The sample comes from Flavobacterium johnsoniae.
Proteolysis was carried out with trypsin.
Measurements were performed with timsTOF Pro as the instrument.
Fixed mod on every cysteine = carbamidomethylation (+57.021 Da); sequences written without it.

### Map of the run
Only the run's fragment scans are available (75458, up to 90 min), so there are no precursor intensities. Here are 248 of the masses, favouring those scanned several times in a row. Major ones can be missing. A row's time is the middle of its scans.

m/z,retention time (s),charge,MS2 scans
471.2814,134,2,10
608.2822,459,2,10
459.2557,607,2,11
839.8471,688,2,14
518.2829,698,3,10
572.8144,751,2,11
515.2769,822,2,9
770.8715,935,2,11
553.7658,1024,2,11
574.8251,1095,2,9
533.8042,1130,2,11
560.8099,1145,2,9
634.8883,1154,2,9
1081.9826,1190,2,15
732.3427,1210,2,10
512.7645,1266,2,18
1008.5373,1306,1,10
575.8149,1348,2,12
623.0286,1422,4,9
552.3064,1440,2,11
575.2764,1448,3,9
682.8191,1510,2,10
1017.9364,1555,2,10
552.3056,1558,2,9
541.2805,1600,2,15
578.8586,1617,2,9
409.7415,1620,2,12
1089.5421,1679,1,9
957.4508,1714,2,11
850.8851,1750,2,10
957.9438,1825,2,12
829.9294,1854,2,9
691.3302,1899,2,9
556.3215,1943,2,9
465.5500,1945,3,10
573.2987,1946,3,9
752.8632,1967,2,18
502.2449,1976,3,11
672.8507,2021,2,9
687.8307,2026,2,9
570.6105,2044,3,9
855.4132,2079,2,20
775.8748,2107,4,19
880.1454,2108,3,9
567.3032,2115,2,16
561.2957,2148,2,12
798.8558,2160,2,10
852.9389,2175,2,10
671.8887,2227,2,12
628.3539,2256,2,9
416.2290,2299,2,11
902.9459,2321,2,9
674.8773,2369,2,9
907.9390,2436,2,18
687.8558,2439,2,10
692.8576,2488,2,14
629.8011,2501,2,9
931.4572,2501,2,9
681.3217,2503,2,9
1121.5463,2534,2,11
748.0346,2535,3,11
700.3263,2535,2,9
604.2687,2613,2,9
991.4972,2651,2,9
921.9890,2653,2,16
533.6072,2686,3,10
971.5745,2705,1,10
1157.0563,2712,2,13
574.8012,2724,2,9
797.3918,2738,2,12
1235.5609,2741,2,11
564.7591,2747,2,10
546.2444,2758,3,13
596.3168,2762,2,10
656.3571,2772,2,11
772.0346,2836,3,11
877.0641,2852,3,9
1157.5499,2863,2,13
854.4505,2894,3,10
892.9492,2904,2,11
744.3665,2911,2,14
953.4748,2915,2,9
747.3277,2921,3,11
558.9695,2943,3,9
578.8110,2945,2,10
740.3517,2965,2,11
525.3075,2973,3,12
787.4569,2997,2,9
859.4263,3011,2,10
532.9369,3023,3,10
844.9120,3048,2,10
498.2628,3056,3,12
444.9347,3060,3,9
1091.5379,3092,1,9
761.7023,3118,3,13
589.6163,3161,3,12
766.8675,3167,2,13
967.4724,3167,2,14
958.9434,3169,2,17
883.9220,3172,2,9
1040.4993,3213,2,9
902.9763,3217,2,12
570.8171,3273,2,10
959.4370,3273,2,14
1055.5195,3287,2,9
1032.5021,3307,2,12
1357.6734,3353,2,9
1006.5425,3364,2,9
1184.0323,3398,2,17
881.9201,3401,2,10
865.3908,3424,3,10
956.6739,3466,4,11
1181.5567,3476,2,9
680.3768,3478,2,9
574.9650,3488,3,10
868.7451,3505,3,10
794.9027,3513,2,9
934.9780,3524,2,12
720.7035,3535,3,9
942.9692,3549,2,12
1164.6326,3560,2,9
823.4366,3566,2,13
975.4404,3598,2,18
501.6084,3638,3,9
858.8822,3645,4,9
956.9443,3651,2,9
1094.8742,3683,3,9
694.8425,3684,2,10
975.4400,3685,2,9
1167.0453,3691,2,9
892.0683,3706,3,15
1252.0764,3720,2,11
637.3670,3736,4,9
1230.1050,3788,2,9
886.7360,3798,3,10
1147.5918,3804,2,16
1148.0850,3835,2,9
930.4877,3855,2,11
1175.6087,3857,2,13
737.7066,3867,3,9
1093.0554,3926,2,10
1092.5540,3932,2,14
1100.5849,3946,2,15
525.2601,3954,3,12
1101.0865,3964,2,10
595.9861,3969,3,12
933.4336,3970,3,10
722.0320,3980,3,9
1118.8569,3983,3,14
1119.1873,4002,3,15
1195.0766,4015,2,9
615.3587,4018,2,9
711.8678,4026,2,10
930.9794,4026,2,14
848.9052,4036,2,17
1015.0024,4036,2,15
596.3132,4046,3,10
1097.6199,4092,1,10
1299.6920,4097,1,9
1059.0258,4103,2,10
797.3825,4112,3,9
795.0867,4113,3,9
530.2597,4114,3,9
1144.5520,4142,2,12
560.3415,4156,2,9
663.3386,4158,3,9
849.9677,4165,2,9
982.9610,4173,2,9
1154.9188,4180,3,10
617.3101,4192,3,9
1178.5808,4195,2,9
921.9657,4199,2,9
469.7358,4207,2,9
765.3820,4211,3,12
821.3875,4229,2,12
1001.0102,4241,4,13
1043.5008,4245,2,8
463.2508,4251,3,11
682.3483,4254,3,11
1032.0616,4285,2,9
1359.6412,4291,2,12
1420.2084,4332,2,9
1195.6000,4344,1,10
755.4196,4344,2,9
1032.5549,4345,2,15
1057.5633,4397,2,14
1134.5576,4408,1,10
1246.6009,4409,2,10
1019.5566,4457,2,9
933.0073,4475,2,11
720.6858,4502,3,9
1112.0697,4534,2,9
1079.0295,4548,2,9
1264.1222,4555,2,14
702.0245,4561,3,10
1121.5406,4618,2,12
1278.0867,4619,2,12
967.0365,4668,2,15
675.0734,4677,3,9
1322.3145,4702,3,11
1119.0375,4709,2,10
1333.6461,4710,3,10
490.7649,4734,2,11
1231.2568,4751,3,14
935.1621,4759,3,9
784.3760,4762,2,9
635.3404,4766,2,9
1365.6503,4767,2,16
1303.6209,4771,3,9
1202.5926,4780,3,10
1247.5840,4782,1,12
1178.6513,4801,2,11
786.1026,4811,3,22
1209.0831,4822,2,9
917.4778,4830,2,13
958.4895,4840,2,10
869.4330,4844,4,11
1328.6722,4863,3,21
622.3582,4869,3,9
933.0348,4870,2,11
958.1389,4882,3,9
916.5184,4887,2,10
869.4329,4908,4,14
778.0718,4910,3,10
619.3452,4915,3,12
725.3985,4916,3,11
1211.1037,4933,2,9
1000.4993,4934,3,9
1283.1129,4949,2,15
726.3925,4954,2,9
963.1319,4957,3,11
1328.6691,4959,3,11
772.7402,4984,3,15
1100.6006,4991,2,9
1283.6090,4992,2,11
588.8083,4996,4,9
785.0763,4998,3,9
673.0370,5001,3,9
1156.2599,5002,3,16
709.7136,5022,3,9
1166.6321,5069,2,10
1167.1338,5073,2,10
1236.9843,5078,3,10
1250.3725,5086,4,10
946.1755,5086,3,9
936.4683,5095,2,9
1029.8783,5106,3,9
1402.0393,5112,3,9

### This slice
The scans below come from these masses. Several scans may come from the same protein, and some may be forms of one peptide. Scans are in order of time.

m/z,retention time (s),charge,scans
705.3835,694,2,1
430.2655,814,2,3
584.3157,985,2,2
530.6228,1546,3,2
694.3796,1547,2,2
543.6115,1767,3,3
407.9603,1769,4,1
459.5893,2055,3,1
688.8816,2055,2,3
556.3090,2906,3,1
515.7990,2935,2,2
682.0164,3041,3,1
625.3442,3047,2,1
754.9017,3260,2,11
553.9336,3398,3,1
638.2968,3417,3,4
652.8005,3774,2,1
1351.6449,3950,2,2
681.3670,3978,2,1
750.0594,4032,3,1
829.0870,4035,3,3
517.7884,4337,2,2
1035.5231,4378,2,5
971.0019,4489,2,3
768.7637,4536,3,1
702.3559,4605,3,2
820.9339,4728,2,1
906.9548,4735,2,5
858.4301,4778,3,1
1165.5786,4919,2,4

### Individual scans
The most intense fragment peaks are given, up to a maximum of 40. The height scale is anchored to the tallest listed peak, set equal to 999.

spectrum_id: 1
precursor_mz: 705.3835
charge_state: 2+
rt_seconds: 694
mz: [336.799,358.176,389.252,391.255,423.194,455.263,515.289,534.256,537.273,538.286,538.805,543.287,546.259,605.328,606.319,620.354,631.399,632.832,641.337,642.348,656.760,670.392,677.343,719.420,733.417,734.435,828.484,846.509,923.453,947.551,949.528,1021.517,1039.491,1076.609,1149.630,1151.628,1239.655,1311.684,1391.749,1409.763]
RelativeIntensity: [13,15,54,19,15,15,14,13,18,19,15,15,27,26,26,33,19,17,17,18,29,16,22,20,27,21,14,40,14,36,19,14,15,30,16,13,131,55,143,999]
Assignments: prec at 1409.763; y10 at 1239.655; y3 at 389.252; y7 at 846.509; y8 at 947.551; y9 at 1076.609; b5-H2O at 546.259; y6 at 733.417; y5 at 605.328; b6 at 677.343; b10 at 1149.630; internal-DKN at 358.176; y9(2+) at 538.805; y7-H2O at 828.484; b9 at 1021.517
Assignment: VAYETLKTDKNK (99%)
Source protein: Lipid/polyisoprenoid-binding YceI-like domain-containing protein (Fjoh_1780, A5FJ04)

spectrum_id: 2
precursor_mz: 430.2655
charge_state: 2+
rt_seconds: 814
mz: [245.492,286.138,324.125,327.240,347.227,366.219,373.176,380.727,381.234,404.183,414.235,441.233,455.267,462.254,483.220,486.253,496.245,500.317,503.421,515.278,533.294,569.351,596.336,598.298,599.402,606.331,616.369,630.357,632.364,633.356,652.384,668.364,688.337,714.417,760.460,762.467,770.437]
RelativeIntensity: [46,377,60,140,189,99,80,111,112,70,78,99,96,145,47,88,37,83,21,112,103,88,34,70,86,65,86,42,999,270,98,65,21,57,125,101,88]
Assignments: y6 at 632.364; internal-VAD at 286.138; y3 at 347.227; y4 at 462.254; b3 at 327.240; y7 at 760.460; y5-H2O at 515.278; y7(2+) at 380.727; y5 at 533.294; internal-KVAD at 414.235
Assignment: VKVADISK (99%)
Source protein: UBA/THIF-type NAD/FAD binding protein (Fjoh_2776, A5FG62)

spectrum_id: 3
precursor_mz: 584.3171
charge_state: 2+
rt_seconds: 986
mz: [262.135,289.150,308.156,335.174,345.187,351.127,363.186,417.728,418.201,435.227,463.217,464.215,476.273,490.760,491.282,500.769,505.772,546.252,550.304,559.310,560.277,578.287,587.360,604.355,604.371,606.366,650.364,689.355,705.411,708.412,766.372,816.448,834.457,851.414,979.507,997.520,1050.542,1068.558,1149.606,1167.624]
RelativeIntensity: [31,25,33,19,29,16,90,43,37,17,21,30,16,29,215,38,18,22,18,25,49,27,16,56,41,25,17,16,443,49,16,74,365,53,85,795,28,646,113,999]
Against scan 1, this peptide measures about 242.13 Da lighter. Moved by the same mass, divided by the ion's charge: scan 1's y5 to 363.186 (y3 here), y6 to 491.282 (y4 here), y7 to 604.371 (y5 here), y8 to 705.411 (y6 here), y9(2+) to 417.728 (y7(2+) here).
Assignments: prec at 1167.624; y8 at 997.520; y9 at 1068.558; y6 at 705.411; y7 at 834.457; y4 at 491.282; y3 at 363.186; y8-H2O at 979.507; y7-H2O at 816.448; y7(2+) at 417.728; y5 at 604.371; y2 at 262.135; y9-H2O at 1050.542; b5-H2O at 546.252; b4 at 463.217
Assignment: VAYETLKTDK (99%)
Source protein: Lipid/polyisoprenoid-binding YceI-like domain-containing protein (Fjoh_1780, A5FJ04)

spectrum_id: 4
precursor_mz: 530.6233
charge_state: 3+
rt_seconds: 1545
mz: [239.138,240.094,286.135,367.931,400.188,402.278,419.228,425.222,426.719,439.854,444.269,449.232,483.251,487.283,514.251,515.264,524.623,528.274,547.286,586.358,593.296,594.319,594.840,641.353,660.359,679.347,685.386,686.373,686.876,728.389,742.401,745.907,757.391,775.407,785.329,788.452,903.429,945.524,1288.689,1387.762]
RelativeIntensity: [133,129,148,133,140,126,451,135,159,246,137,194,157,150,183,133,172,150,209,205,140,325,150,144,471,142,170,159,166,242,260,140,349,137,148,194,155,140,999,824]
Assignments: y12 at 1288.689; y13 at 1387.762; y6 at 660.359; y4 at 419.228; y7-NH3 at 757.391; y11(2+) at 594.319; y5 at 547.286; prec-H2O(3+) at 524.623; y13-H2O(2+) at 685.386
Assignment: TTVTKDGLNLQGTNK (90%)
Source protein: Lipid/polyisoprenoid-binding YceI-like domain-containing protein (Fjoh_1780, A5FJ04)

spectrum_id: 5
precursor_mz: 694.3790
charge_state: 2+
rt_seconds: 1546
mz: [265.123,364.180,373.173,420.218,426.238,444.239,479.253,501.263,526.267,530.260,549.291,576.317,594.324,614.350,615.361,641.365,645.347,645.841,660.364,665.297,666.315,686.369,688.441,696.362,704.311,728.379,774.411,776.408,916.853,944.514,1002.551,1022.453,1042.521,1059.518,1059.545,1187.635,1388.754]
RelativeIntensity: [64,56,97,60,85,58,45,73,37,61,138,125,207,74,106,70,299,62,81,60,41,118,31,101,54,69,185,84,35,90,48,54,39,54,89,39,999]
Assignments: y11(2+) at 594.324; y7 at 774.411; y9 at 944.514; y10 at 1059.545; b4-H2O at 426.238; y6 at 660.364; b6 at 614.350; b5 at 501.263; b7 at 728.379; y5-NH3 at 530.260; b4 at 444.239; y10-NH3 at 1042.521; y11 at 1187.635
Assignment: VTKDGLNLQGTNK (99%)
Source protein: Lipid/polyisoprenoid-binding YceI-like domain-containing protein (Fjoh_1780, A5FJ04)

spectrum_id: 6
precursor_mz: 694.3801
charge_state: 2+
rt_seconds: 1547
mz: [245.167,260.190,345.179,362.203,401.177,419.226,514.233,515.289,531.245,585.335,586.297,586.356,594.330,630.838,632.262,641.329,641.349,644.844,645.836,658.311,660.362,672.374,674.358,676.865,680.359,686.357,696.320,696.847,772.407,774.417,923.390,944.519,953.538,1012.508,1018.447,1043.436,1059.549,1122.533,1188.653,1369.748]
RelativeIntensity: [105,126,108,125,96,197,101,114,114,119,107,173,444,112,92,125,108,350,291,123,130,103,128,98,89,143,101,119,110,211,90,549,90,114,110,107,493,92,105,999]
The same precursor as scan 5 and at about the same time. The peaks in common include scan 5's y6, y7, y9, y10 and y11(2+).
Assignments: y9 at 944.519; y10 at 1059.549; y11(2+) at 594.330; y12(2+) at 644.844; y7 at 774.417; y4 at 419.226; y6 at 660.362; y3 at 362.203; y3-NH3 at 345.179; internal-QGTN at 401.177
Assignment: VTKDGLNLQGTNK (99%)
Source protein: Lipid/polyisoprenoid-binding YceI-like domain-containing protein (Fjoh_1780, A5FJ04)

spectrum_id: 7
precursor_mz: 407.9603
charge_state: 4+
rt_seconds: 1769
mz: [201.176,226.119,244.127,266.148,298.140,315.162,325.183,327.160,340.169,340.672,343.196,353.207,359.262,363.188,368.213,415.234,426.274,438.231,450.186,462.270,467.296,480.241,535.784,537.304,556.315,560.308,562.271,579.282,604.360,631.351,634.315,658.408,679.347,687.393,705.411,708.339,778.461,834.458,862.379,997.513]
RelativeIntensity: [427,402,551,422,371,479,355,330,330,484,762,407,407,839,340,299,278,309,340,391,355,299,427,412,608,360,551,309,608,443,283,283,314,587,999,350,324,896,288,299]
Against scan 3, the neutral mass is about 461.19 Da heavier. Recurring here: that scan's y3, y5, y6, y7 and y8.
Assignments: y6 at 705.411; y7 at 834.458; y3 at 363.188; internal-DKV at 343.196; y5 at 604.360; y6-H2O at 687.393; y2-H2O at 244.127; y6(2+) at 353.207; internal-KVAY at 462.270; y8 at 997.513
Assignment: SMDKVAYETLKTDK (90%)
Source protein: Lipid/polyisoprenoid-binding YceI-like domain-containing protein (Fjoh_1780, A5FJ04)

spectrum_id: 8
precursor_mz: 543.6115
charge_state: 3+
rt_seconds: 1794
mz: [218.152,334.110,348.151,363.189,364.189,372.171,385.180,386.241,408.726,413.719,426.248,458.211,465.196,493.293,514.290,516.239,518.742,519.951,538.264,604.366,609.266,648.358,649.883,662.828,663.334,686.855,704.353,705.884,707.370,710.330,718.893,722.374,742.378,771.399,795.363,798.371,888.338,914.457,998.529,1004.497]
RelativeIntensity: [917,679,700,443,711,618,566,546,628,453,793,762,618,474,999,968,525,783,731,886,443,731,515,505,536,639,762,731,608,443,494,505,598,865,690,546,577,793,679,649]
Assignments: y5 at 604.366; y13(2+) at 771.399; y11(2+) at 648.358; y12(2+) at 705.884; b7 at 795.363; b3 at 334.110; y7-H2O(2+) at 408.726; internal-AYET at 465.196; y3 at 363.189
Assignment: SMDKVAYETLKTDK (90%)
Source protein: Lipid/polyisoprenoid-binding YceI-like domain-containing protein (Fjoh_1780, A5FJ04)

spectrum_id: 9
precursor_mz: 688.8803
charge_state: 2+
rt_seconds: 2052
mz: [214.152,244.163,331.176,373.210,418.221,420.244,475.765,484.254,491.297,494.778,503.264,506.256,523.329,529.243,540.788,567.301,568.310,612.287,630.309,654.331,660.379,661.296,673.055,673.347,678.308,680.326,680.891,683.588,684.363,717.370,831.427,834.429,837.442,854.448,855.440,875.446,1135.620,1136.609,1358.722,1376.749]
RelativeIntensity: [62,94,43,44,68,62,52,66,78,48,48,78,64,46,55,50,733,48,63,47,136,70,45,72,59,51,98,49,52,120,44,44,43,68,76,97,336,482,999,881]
Assignments: prec at 1376.749; y11(2+) at 568.310; y11 at 1135.620; b6 at 660.379; y7 at 717.370; y2 at 244.163; y8 at 854.448; b5 at 523.329; a2 at 214.152; b11(2+) at 567.301; y3 at 373.210; b8-NH3 at 831.427
Assignment: QLPALHSTVGEPK (90%)
Source protein: UBA/THIF-type NAD/FAD binding protein (Fjoh_2776, A5FG62)

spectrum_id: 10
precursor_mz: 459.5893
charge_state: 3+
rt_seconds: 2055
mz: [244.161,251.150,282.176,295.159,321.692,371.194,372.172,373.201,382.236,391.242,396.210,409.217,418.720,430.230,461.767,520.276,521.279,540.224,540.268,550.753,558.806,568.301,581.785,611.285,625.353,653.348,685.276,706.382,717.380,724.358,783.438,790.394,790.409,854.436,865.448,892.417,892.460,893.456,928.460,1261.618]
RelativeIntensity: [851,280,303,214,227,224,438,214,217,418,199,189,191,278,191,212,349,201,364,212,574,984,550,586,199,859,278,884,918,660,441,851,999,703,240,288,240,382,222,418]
The same neutral mass as scan 9, in a different charge state and at about the same time. Shared peaks include that scan's y2, y3, y7, y8 and y11(2+).
Assignments: y11(2+) at 568.301; y7 at 717.380; y2 at 244.161; y8 at 854.436; y4 at 430.230; b6-H2O(2+) at 321.692; y3 at 373.201; y8-H2O(2+) at 418.720; internal-ALHS at 409.217
Assignment: QLPALHSTVGEPK (99%)
Source protein: UBA/THIF-type NAD/FAD binding protein (Fjoh_2776, A5FG62)

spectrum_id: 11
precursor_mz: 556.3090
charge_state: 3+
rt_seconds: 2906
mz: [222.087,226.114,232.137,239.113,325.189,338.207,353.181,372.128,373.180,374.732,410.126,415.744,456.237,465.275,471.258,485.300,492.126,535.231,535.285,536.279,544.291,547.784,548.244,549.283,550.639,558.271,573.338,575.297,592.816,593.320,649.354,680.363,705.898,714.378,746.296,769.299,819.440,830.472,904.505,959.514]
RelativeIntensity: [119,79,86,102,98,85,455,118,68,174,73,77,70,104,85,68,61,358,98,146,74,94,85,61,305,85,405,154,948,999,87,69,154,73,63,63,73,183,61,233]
Assignments: y10(2+) M+1 at 593.320; y10(2+) at 592.816; b3-NH3 at 353.181; y5 at 573.338; prec-NH3(3+) at 550.639; y8 at 959.514; y7 at 830.472; y12(2+) at 705.898; b4-H2O at 465.275; b2-H2O at 239.113; y9-H2O(2+) at 535.285; y11(2+) at 649.354; y2 at 232.137; y8-H2O(2+) at 471.258; y7(2+) at 415.744; y9(2+) at 544.291; b7-H2O at 819.440
Assignment: QQLIPQEEKLEVGR (99%)
Source protein: alanine dehydrogenase (SAMN05444388_11076, A0A1M6TTI4)

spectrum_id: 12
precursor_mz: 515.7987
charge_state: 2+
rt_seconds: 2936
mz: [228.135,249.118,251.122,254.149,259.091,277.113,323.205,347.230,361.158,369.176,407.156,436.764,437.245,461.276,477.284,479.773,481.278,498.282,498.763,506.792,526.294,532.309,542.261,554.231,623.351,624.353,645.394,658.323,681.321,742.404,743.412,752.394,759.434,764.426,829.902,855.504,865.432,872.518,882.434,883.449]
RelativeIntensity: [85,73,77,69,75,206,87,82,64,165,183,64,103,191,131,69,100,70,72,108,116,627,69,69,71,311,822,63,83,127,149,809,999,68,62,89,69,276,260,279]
Assignments: y7 at 759.434; y6 at 645.394; y5 at 532.309; y8 at 872.518; y4 at 461.276; b4-NH3 at 369.176; y7-NH3 at 742.404; prec-H2O(2+) at 506.792; b5-H2O at 481.278; y8-NH3 at 855.504; y6(2+) at 323.205; internal-IN at 228.135; y3 at 347.230; b3-H2O at 254.149; y8(2+) at 436.764
Assignment: GTINLANLSK (99%)
Source protein: AsmA-like C-terminal region (SAMN05444388_101196, A0A1M5G061)

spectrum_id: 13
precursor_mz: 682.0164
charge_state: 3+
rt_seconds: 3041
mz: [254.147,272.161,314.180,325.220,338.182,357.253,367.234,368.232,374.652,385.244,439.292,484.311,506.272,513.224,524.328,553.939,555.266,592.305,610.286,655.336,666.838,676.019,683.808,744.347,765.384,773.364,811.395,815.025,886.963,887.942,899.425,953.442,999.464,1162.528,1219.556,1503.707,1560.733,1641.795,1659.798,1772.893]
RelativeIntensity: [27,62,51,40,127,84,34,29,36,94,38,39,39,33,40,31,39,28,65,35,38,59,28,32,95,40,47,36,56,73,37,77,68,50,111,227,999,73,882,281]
Assignments: y14 at 1560.733; y15 at 1659.798; y16 at 1772.893; y13 at 1503.707; y2 at 338.182; y10 at 1219.556; b4 at 385.244; y15-H2O at 1641.795; y8 at 999.464; y10(2+) at 610.286; b3 at 272.161; prec-H2O(3+) at 676.019; y9 at 1162.528; y6 at 811.395; b5 at 484.311; y11(2+) at 666.838; b4-H2O at 367.234; b3-H2O at 254.147
Assignment: GTILVGGNIGYTSEKSEYR (99%)
Source protein: Outer membrane protein beta-barrel domain-containing protein (SAMN05444388_101417, O30488)

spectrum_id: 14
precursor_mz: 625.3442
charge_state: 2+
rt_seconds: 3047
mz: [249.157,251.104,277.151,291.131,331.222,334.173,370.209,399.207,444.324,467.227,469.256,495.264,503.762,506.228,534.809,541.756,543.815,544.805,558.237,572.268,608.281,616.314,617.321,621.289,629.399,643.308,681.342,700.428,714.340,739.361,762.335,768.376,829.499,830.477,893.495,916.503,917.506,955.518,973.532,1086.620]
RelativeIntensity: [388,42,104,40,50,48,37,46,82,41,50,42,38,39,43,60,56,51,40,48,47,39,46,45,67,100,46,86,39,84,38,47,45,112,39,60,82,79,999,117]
Assignments: y10 at 973.532; a2 at 249.157; y11 at 1086.620; b2 at 277.151; y7 at 700.428; y4 at 444.324; y10-H2O at 955.518; y6 at 629.399; y9 at 916.503; y11(2+) at 543.815; b3 at 334.173; b6 at 621.289; y11-H2O(2+) at 534.809; internal-ANAL at 370.209
Assignment: YLGSEANALIAK (99%)
Source protein: AsmA-like C-terminal region (SAMN05444388_101196, A0A1M5G061)

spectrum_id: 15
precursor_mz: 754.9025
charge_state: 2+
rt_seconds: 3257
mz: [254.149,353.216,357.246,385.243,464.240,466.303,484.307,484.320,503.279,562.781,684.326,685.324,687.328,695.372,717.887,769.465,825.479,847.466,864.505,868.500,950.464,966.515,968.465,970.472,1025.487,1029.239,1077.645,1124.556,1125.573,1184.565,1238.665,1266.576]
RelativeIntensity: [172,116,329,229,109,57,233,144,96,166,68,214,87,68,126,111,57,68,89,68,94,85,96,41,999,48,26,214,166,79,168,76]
Relative to scan 13, the neutral mass is about 535.24 Da lighter. The peaks in common include scan 13's b4 and b5. Moved by the same mass: scan 13's y13 to 968.465 (y9 here), y14 to 1025.487 (y10 here), y15 to 1124.556 (y11 here).
Assignments: y10 at 1025.487; a4 at 357.246; b5 at 484.307; b4 at 385.243; y11 at 1124.556; b3-H2O at 254.149; y11(2+) at 562.781; y9 at 968.465; b8-NH3 at 695.372; b5-H2O at 466.303; b9 at 825.479
Assignment: GTILVGGNIGYTSEK (90%)
Source protein: Outer membrane protein beta-barrel domain-containing protein (SAMN05444388_101417, O30488)

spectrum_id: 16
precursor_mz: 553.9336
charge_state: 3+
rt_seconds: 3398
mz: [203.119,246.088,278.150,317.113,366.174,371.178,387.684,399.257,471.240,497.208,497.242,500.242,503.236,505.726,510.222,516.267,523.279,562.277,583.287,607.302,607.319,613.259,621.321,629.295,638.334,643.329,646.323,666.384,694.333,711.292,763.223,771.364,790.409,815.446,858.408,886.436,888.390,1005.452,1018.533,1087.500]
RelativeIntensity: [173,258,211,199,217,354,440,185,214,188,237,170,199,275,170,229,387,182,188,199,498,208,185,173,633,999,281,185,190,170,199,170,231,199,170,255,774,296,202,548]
Assignments: y5 at 643.329; b6-H2O at 638.334; y6(2+) at 387.684; b3 at 371.178; b8 at 886.436; y2 at 278.150
Assignment: CPIVVSETMVEHMK (90%)
Source protein: alanine dehydrogenase (SAMN05444388_11076, A0A1M6TTI4)

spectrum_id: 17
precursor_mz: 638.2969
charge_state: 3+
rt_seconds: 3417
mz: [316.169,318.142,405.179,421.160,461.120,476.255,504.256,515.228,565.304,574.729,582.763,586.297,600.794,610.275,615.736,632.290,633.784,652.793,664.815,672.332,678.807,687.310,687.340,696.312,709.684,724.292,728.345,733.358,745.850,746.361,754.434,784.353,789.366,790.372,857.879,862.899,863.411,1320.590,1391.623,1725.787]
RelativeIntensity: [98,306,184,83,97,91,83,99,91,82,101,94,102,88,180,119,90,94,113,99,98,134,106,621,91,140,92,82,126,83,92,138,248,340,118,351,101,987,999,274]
Assignments: y12 at 1391.623; y11 at 1320.590; y12(2+) at 696.312; y15(2+) at 862.899; b3-H2O at 318.142; y14(2+) at 789.366; b4-H2O at 405.179; y5 at 724.292; y12-H2O(2+) at 687.310; b14(2+) at 745.850; y10(2+) at 632.290; b12-H2O(2+) at 586.297; b8-H2O at 733.358
Assignment: STFSVAGTSTLHDWEM(ox)K (90%)
Source protein: Lipid/polyisoprenoid-binding YceI-like domain-containing protein (Fjoh_1780, A5FJ04)

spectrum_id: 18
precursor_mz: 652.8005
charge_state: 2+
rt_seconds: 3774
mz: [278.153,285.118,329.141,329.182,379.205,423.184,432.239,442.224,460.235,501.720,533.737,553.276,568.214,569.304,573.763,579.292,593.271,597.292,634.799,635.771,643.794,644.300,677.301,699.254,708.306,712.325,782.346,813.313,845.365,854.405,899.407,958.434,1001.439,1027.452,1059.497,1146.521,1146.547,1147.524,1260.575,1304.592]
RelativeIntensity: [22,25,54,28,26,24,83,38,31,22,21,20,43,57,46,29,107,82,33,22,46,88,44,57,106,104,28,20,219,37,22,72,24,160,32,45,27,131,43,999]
Assignments: prec at 1304.592; y6 at 845.365; b9 at 1027.452; y4 at 593.271; y5 at 708.306; b7 at 712.325; prec-NH3(2+) at 644.300; b6 at 597.292; y7 at 958.434; a6 at 569.304; b4-H2O at 329.141; y9(2+) at 573.763; prec-H2O(2+) at 643.794; y9 at 1146.521; internal-HDWE at 568.214; b5-H2O at 442.224; y8 at 1059.497; b5 at 460.235; b6-H2O at 579.292; y6(2+) at 423.184; y2 at 278.153
Assignment: GTSTLHDWEMK (99%)
Source protein: Lipid/polyisoprenoid-binding YceI-like domain-containing protein (Fjoh_1780, A5FJ04)

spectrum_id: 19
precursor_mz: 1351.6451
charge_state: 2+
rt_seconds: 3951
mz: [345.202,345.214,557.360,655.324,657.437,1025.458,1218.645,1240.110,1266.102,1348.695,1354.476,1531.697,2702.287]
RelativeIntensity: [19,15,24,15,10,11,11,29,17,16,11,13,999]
Assignments: prec at 2702.287; y5 at 557.360; y3 at 345.214
Assignment: ATPDESILSQENAETDETDVVIPTK (60%)
Source protein: Outer membrane transport energization protein TonB (SAMN05444388_103444, A0A1M5LF65), if the peptide is right

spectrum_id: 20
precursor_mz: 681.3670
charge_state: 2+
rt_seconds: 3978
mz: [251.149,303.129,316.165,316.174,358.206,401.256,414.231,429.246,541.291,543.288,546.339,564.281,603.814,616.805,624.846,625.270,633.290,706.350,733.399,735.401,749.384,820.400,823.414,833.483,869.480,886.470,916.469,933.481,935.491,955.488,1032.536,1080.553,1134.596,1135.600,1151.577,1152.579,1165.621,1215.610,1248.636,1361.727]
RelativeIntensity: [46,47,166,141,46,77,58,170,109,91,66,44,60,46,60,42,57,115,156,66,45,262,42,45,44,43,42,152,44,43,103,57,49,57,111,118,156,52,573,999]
Assignments: y11 at 1248.636; y7 at 820.400; b4 at 429.246; internal-PAF at 316.165; y8 at 933.481; y10 M+1 at 1152.579; y6 at 706.350; y10 at 1151.577; internal-PAFLN at 543.288; y9 at 1080.553; b11 at 1215.610; y8-NH3 at 916.469
Assignment: IPAFLNCTLNAK (99%)
Source protein: AsmA-like C-terminal region (SAMN05444388_101196, A0A1M5G061)

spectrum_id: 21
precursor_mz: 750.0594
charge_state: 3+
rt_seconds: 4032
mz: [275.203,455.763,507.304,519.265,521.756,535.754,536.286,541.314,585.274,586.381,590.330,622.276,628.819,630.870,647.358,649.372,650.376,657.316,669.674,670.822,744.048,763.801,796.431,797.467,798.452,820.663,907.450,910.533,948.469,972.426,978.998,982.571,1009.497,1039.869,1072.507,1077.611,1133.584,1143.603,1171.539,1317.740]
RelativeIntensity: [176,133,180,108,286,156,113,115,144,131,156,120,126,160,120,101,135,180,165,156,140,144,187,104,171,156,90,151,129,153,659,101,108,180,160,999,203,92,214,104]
Assignments: y9 at 1077.611; y18(2+) at 978.998; b11 at 1171.539; y6 at 796.431; y2 at 275.203; b10(2+) at 535.754; prec-H2O(3+) at 744.048; y4 at 536.286; y4-NH3 at 519.265; y12-NH3 at 1317.740; y5 at 649.372
Assignment: YKGDGMYVGVTPALFINM(ox)KK (90%)
Source protein: Outer membrane protein beta-barrel domain-containing protein (SAMN05444388_101417, O30488)

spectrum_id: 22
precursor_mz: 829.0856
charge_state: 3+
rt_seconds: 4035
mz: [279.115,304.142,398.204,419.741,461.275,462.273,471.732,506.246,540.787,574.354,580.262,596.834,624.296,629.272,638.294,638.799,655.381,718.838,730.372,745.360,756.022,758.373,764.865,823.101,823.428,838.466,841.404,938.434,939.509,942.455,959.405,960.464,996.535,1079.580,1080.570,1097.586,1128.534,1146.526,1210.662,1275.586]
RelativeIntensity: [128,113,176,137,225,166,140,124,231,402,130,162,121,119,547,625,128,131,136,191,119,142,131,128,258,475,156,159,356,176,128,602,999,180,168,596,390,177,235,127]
Assignments: y10 at 996.535; b11(2+) M+1 at 638.799; b9 at 960.464; y11 at 1097.586; b11(2+) at 638.294; y8 at 838.466; y6 at 574.354; b10-H2O at 1128.534; y9 at 939.509; y12 at 1210.662; y11-NH3(2+) at 540.787; y5 at 461.275; b13(2+) at 745.360; y11-H2O at 1079.580; b10 at 1146.526; b4-H2O at 398.204; b9-H2O at 942.455; y11-NH3 at 1080.570; y12-H2O(2+) at 596.834; b8-H2O at 841.404; b7 at 758.373; b9-H2O(2+) at 471.732; y8(2+) at 419.741; a7 at 730.372; b14-H2O(2+) at 764.865; b11 at 1275.586
Assignment: SAEKVNETTWELTGTYTIAGVSK (90%)
Source protein: Lipid/polyisoprenoid-binding YceI-like domain-containing protein (Fjoh_1780, A5FJ04)

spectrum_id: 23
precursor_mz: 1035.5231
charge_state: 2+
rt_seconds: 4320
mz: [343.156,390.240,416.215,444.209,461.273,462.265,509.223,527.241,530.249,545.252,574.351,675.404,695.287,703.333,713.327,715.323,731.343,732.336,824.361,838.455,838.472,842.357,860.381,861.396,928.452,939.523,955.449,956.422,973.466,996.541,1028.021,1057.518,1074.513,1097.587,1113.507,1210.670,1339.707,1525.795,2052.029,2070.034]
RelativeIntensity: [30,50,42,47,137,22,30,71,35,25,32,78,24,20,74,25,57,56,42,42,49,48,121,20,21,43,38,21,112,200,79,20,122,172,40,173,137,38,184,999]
Against scan 22, the neutral mass is about 415.20 Da lighter. Shared peaks include that scan's y5, y6, y8, y9, y10, y11 and y12. Shifted by that mass: that scan's b9 to 545.252 (b5 here), b11 to 860.381 (b7 here).
Assignments: prec at 2070.034; y10 at 996.541; y12 at 1210.670; y11 at 1097.587; y5 at 461.273; y13 at 1339.707; b9 at 1074.513; b7 at 860.381; b8 at 973.466; y7 at 675.404; b6-H2O at 713.327; b5-H2O at 527.241; b6 at 731.343; y4 at 390.240; y8 at 838.472; b7-H2O at 842.357; b4 at 444.209; y9 at 939.523; a4 at 416.215; b10-H2O at 1113.507; b8-H2O at 955.449; y14 at 1525.795; y6 at 574.351; b3 at 343.156; b5 at 545.252; b8-NH3 at 956.422
Assignment: VNETTWELTGTYTIAGVSK (99%)
Source protein: Lipid/polyisoprenoid-binding YceI-like domain-containing protein (Fjoh_1780, A5FJ04)

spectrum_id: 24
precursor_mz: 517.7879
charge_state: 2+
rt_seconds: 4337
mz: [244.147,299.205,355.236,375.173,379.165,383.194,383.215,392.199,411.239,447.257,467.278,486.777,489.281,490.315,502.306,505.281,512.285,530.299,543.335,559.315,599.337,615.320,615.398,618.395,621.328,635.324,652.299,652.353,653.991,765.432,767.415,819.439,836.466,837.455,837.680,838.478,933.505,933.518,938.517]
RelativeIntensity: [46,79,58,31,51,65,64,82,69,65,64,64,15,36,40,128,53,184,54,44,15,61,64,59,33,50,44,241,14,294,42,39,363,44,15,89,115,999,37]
Assignments: y8 at 933.518; y7 at 836.466; y6 at 765.432; y5 at 652.353; b5 at 530.299; y4 at 505.281; y3 at 392.199; y6(2+) at 383.215; b5-H2O at 512.285; y5-NH3 at 635.324; a5 at 502.306; y7-NH3 at 819.439; y3-NH3 at 375.173
Assignment: TPALFINMK (99%)
Source protein: Outer membrane protein beta-barrel domain-containing protein (SAMN05444388_101417, O30488)

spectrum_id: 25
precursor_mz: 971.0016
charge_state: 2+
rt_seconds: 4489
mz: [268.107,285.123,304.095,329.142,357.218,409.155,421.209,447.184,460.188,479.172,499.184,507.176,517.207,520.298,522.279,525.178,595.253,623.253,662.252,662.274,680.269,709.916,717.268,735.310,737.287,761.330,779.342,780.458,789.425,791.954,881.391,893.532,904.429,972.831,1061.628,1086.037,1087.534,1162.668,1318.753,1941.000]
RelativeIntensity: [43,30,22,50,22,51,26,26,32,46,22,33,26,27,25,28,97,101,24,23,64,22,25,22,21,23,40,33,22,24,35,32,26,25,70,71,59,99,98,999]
Assignments: prec at 1941.000; b6 at 623.253; y10 at 1162.668; y12 at 1318.753; y9 at 1061.628; b7 at 680.269; b8 at 779.342; y6 at 780.458; y7 at 893.532; y4 at 520.298; b7-H2O at 662.252; b8-H2O at 761.330; internal-VGVT at 357.218
Assignment: GDGMYVGVTPALFINMKK (90%)
Source protein: Outer membrane protein beta-barrel domain-containing protein (SAMN05444388_101417, O30488)

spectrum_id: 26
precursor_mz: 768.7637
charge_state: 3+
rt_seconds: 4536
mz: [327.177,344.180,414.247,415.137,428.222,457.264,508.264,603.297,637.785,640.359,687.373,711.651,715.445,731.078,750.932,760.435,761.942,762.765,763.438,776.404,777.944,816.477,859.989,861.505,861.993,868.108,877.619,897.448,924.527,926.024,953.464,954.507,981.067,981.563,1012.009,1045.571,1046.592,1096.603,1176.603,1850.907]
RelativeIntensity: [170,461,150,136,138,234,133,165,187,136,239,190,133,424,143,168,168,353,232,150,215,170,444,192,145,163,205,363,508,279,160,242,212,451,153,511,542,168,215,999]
Assignments: y19(2+) at 1045.571; y17(2+) at 924.527; b3 at 344.180; y18(2+) M+1 at 981.563; y16(2+) at 859.989; prec-H2O(3+) at 762.765; b9-H2O at 954.507; b4 at 457.264; y18(2+) at 981.067; y15(2+) at 816.477; y14-H2O(2+) at 750.932
Assignment: LTEIESLSVTLLAESVKSEKK (90%)
Source protein: Lipid/polyisoprenoid-binding YceI-like domain-containing protein (Fjoh_1780, A5FJ04)

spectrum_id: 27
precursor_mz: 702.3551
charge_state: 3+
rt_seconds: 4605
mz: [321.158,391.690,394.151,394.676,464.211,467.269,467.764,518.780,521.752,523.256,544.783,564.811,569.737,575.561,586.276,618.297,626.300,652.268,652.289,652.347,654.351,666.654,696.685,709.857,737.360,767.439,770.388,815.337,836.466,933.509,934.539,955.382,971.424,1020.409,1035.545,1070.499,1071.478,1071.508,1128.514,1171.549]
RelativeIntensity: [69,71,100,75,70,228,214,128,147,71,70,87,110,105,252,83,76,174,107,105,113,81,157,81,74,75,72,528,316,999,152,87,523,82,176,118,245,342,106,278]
Assignments: y8 at 933.509; b7 at 815.337; b9 at 971.424; b10 M+1 at 1071.508; y7 at 836.466; b11 at 1171.549; b11(2+) at 586.276; y8(2+) at 467.269; b6 at 652.268; b10 at 1070.499; y5 at 652.347; b12-NH3(2+) at 626.300; b4 at 464.211
Assignment: YKGDGMYVGVTPALFINMK at M+1 (80%)
Source protein: Outer membrane protein beta-barrel domain-containing protein (SAMN05444388_101417, O30488), if the peptide is right

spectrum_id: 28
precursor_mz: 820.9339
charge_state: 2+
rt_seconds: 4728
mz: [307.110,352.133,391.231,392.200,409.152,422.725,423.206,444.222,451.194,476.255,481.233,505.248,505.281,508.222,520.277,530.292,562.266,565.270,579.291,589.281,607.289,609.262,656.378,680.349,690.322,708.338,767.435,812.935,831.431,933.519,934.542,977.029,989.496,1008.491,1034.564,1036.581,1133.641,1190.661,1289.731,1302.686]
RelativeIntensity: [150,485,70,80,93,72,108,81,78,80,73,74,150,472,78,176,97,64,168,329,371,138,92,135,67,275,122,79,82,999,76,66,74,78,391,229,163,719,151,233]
Relative to scan 24, the neutral mass is about 606.29 Da heavier. Shared peaks include that scan's y3, y4 and y8.
Assignments: y8 at 933.519; y11 at 1190.661; b3 at 352.133; b5 at 508.222; y9 at 1034.564; b6 at 607.289; b6-H2O at 589.281; b7 at 708.338; a6 at 579.291; y10 at 1133.641; y12 at 1289.731; y4 at 505.281; a4 at 423.206; internal-PALFIN at 656.378; y3 at 392.200; b4 at 451.194; b7-H2O at 690.322
Assignment: GMYVGVTPALFINMK (99%)
Source protein: Outer membrane protein beta-barrel domain-containing protein (SAMN05444388_101417, O30488)

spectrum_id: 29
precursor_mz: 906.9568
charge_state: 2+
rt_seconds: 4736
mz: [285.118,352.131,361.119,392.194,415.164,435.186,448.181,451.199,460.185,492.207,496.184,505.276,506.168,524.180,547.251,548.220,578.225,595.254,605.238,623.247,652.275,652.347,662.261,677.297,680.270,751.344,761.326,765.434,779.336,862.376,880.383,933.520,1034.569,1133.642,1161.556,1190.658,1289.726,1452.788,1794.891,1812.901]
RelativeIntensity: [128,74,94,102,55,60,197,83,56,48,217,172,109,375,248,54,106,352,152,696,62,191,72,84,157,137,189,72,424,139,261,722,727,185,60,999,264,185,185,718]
Relative to scan 25, this peptide measures about 128.09 Da lighter. Shared peaks include that scan's b6, b7 and b8. Moved by the same mass: that scan's y7 to 765.434 (y6 here), y9 to 933.520 (y8 here), y10 to 1034.569 (y9 here), y12 to 1190.658 (y11 here).
Assignments: y11 at 1190.658; y9 at 1034.569; y8 at 933.520; prec at 1812.901; b6 at 623.247; b8 at 779.336; b5 at 524.180; a6 at 595.254; y12 at 1289.726; b9 at 880.383; a5 at 496.184; y5 at 652.347; b8-H2O at 761.326; y13 at 1452.788; y10 at 1133.642; y4 at 505.276; b7 at 680.270; b6-H2O at 605.238; b9-H2O at 862.376; a8 at 751.344; b5-H2O at 506.168; y3 at 392.194; b4 at 361.119; internal-GMYV at 451.199; internal-GMY at 352.131; b7-H2O at 662.261; y6 at 765.434; a7 at 652.275; b12 at 1161.556
Assignment: GDGMYVGVTPALFINMK (99%)
Source protein: Outer membrane protein beta-barrel domain-containing protein (SAMN05444388_101417, O30488)

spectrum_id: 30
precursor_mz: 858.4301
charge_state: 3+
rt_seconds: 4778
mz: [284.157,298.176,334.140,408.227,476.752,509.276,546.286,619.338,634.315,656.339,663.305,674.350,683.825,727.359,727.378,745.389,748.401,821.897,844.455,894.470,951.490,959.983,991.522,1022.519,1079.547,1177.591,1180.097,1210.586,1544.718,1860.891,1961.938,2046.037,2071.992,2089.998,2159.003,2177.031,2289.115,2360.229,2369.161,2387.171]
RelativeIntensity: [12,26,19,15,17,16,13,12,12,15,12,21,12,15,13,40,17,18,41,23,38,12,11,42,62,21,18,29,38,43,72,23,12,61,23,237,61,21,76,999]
Assignments: y22 at 2387.171; y20 at 2177.031; y22-H2O at 2369.161; y18 at 1961.938; y10 at 1079.547; y19 at 2089.998; y17 at 1860.891; y9 at 1022.519; y8 at 951.490; y11 at 1210.586; internal-PLS at 298.176; y7 at 894.470; y20-H2O at 2159.003; internal-PLSQTF at 674.350; internal-FAD at 334.140; y15(2+) at 821.897; y12(2+) at 663.305; b3 at 284.157; y19-H2O at 2071.992; y5 at 619.338
Assignment: SVPLSQTFAVFADMGAGFQTQKDK (99%)
Source protein: Outer membrane protein beta-barrel domain-containing protein (SAMN05444388_101417, O30488)

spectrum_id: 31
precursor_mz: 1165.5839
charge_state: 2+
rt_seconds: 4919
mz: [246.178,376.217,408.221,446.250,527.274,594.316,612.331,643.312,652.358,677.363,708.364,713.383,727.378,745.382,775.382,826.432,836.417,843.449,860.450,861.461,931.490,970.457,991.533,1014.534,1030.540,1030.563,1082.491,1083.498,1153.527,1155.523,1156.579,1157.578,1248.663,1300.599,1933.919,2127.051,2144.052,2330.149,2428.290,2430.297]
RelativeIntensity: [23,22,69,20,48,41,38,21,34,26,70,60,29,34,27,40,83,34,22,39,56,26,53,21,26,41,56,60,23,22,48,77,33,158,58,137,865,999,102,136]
Relative to scan 30, the neutral mass is about 243.12 Da lighter. Shifted by that mass: that scan's y5 to 376.217 (y3 here), y8 to 708.364 (y6 here), y10 to 836.417 (y8 here), y20 to 1933.919 (y18 here), y22 to 2144.052 (y20 here).
Assignments: prec at 2330.149; y20 at 2144.052; y12 at 1300.599; y20-NH3 at 2127.051; y8 at 836.417; y6 at 708.364; b7 at 713.383; y10 M+1 at 1083.498; y18 at 1933.919; b9 at 931.490; y10 at 1082.491; prec-H2O(2+) at 1156.579; b10 at 1030.563; b6-H2O at 594.316; b6 at 612.331; b12 at 1248.663; y11 at 1153.527; y3 at 376.217; b8 at 860.450
Assignment: SVPLSQTFAVFADMGAGFQTQK (99%)
Source protein: Outer membrane protein beta-barrel domain-containing protein (SAMN05444388_101417, O30488)

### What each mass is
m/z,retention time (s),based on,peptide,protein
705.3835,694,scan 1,VAYETLKTDKNK,Lipid/polyisoprenoid-binding YceI-like domain-containing protein (A5FJ04)
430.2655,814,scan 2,VKVADISK,UBA/THIF-type NAD/FAD binding protein (A5FG62)
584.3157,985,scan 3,VAYETLKTDK,Lipid/polyisoprenoid-binding YceI-like domain-containing protein (A5FJ04)
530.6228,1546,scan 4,TTVTKDGLNLQGTNK,Lipid/polyisoprenoid-binding YceI-like domain-containing protein (A5FJ04)
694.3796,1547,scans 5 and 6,VTKDGLNLQGTNK,Lipid/polyisoprenoid-binding YceI-like domain-containing protein (A5FJ04)
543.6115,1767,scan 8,SMDKVAYETLKTDK,Lipid/polyisoprenoid-binding YceI-like domain-containing protein (A5FJ04)
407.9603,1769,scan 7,SMDKVAYETLKTDK,Lipid/polyisoprenoid-binding YceI-like domain-containing protein (A5FJ04)
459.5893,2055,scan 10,QLPALHSTVGEPK,UBA/THIF-type NAD/FAD binding protein (A5FG62)
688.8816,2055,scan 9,QLPALHSTVGEPK,UBA/THIF-type NAD/FAD binding protein (A5FG62)
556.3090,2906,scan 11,QQLIPQEEKLEVGR,alanine dehydrogenase (A0A1M6TTI4)
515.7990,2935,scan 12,GTINLANLSK,AsmA-like C-terminal region (A0A1M5G061)
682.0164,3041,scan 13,GTILVGGNIGYTSEKSEYR,Outer membrane protein beta-barrel domain-containing protein (O30488)
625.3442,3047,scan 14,YLGSEANALIAK,AsmA-like C-terminal region (A0A1M5G061)
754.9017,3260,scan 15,GTILVGGNIGYTSEK,Outer membrane protein beta-barrel domain-containing protein (O30488)
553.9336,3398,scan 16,CPIVVSETMVEHMK,alanine dehydrogenase (A0A1M6TTI4)
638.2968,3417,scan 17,STFSVAGTSTLHDWEM(ox)K,Lipid/polyisoprenoid-binding YceI-like domain-containing protein (A5FJ04)
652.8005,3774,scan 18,GTSTLHDWEMK,Lipid/polyisoprenoid-binding YceI-like domain-containing protein (A5FJ04)
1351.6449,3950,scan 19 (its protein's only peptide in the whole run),ATPDESILSQENAETDETDVVIPTK (uncertain),"Outer membrane transport energization protein TonB (A0A1M5LF65), if the peptide is right (rests on one peptide)"
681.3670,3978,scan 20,IPAFLNCTLNAK,AsmA-like C-terminal region (A0A1M5G061)
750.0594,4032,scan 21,YKGDGMYVGVTPALFINM(ox)KK,Outer membrane protein beta-barrel domain-containing protein (O30488)
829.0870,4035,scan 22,SAEKVNETTWELTGTYTIAGVSK,Lipid/polyisoprenoid-binding YceI-like domain-containing protein (A5FJ04)
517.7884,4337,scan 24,TPALFINMK,Outer membrane protein beta-barrel domain-containing protein (O30488)
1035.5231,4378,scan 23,VNETTWELTGTYTIAGVSK,Lipid/polyisoprenoid-binding YceI-like domain-containing protein (A5FJ04)
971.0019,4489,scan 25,GDGMYVGVTPALFINMKK,Outer membrane protein beta-barrel domain-containing protein (O30488)
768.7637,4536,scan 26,LTEIESLSVTLLAESVKSEKK,Lipid/polyisoprenoid-binding YceI-like domain-containing protein (A5FJ04)
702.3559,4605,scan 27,YKGDGMYVGVTPALFINMK at M+1 (uncertain),"Outer membrane protein beta-barrel domain-containing protein (O30488), if the peptide is right"
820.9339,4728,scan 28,GMYVGVTPALFINMK,Outer membrane protein beta-barrel domain-containing protein (O30488)
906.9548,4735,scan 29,GDGMYVGVTPALFINMK,Outer membrane protein beta-barrel domain-containing protein (O30488)
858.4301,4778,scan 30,SVPLSQTFAVFADMGAGFQTQKDK,Outer membrane protein beta-barrel domain-containing protein (O30488)
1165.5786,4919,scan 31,SVPLSQTFAVFADMGAGFQTQK,Outer membrane protein beta-barrel domain-containing protein (O30488)

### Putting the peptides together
- Scans 1, 3, 4, 5, 6, 7, 8, 17, 18, 22, 23 and 26: 10 peptides of Lipid/polyisoprenoid-binding YceI-like domain-containing protein (Fjoh_1780, A5FJ04). These scans cover residues 37-53, 70-106, 114-136 and 144-158 of its 192 residues.
- Scans 2, 9 and 10: 2 peptides of UBA/THIF-type NAD/FAD binding protein (Fjoh_2776, A5FG62). These scans cover residues 65-77 and 156-163 of its 237 residues.
- Scans 11 and 16: 2 peptides of alanine dehydrogenase (SAMN05444388_11076, A0A1M6TTI4). These scans cover residues 11-24 and 273-286 of its 399 residues.
- Scans 12, 14 and 20: 3 peptides of AsmA-like C-terminal region (SAMN05444388_101196, A0A1M5G061). These scans cover residues 391-400, 542-553 and 754-765 of its 867 residues.
- Scans 13, 15, 21, 24, 25, 28, 29, 30 and 31: 9 peptides of Outer membrane protein beta-barrel domain-containing protein (SAMN05444388_101417, O30488). These scans cover residues 21-39, 97-120 and 131-150 of its 194 residues. Scan 27 may belong here too.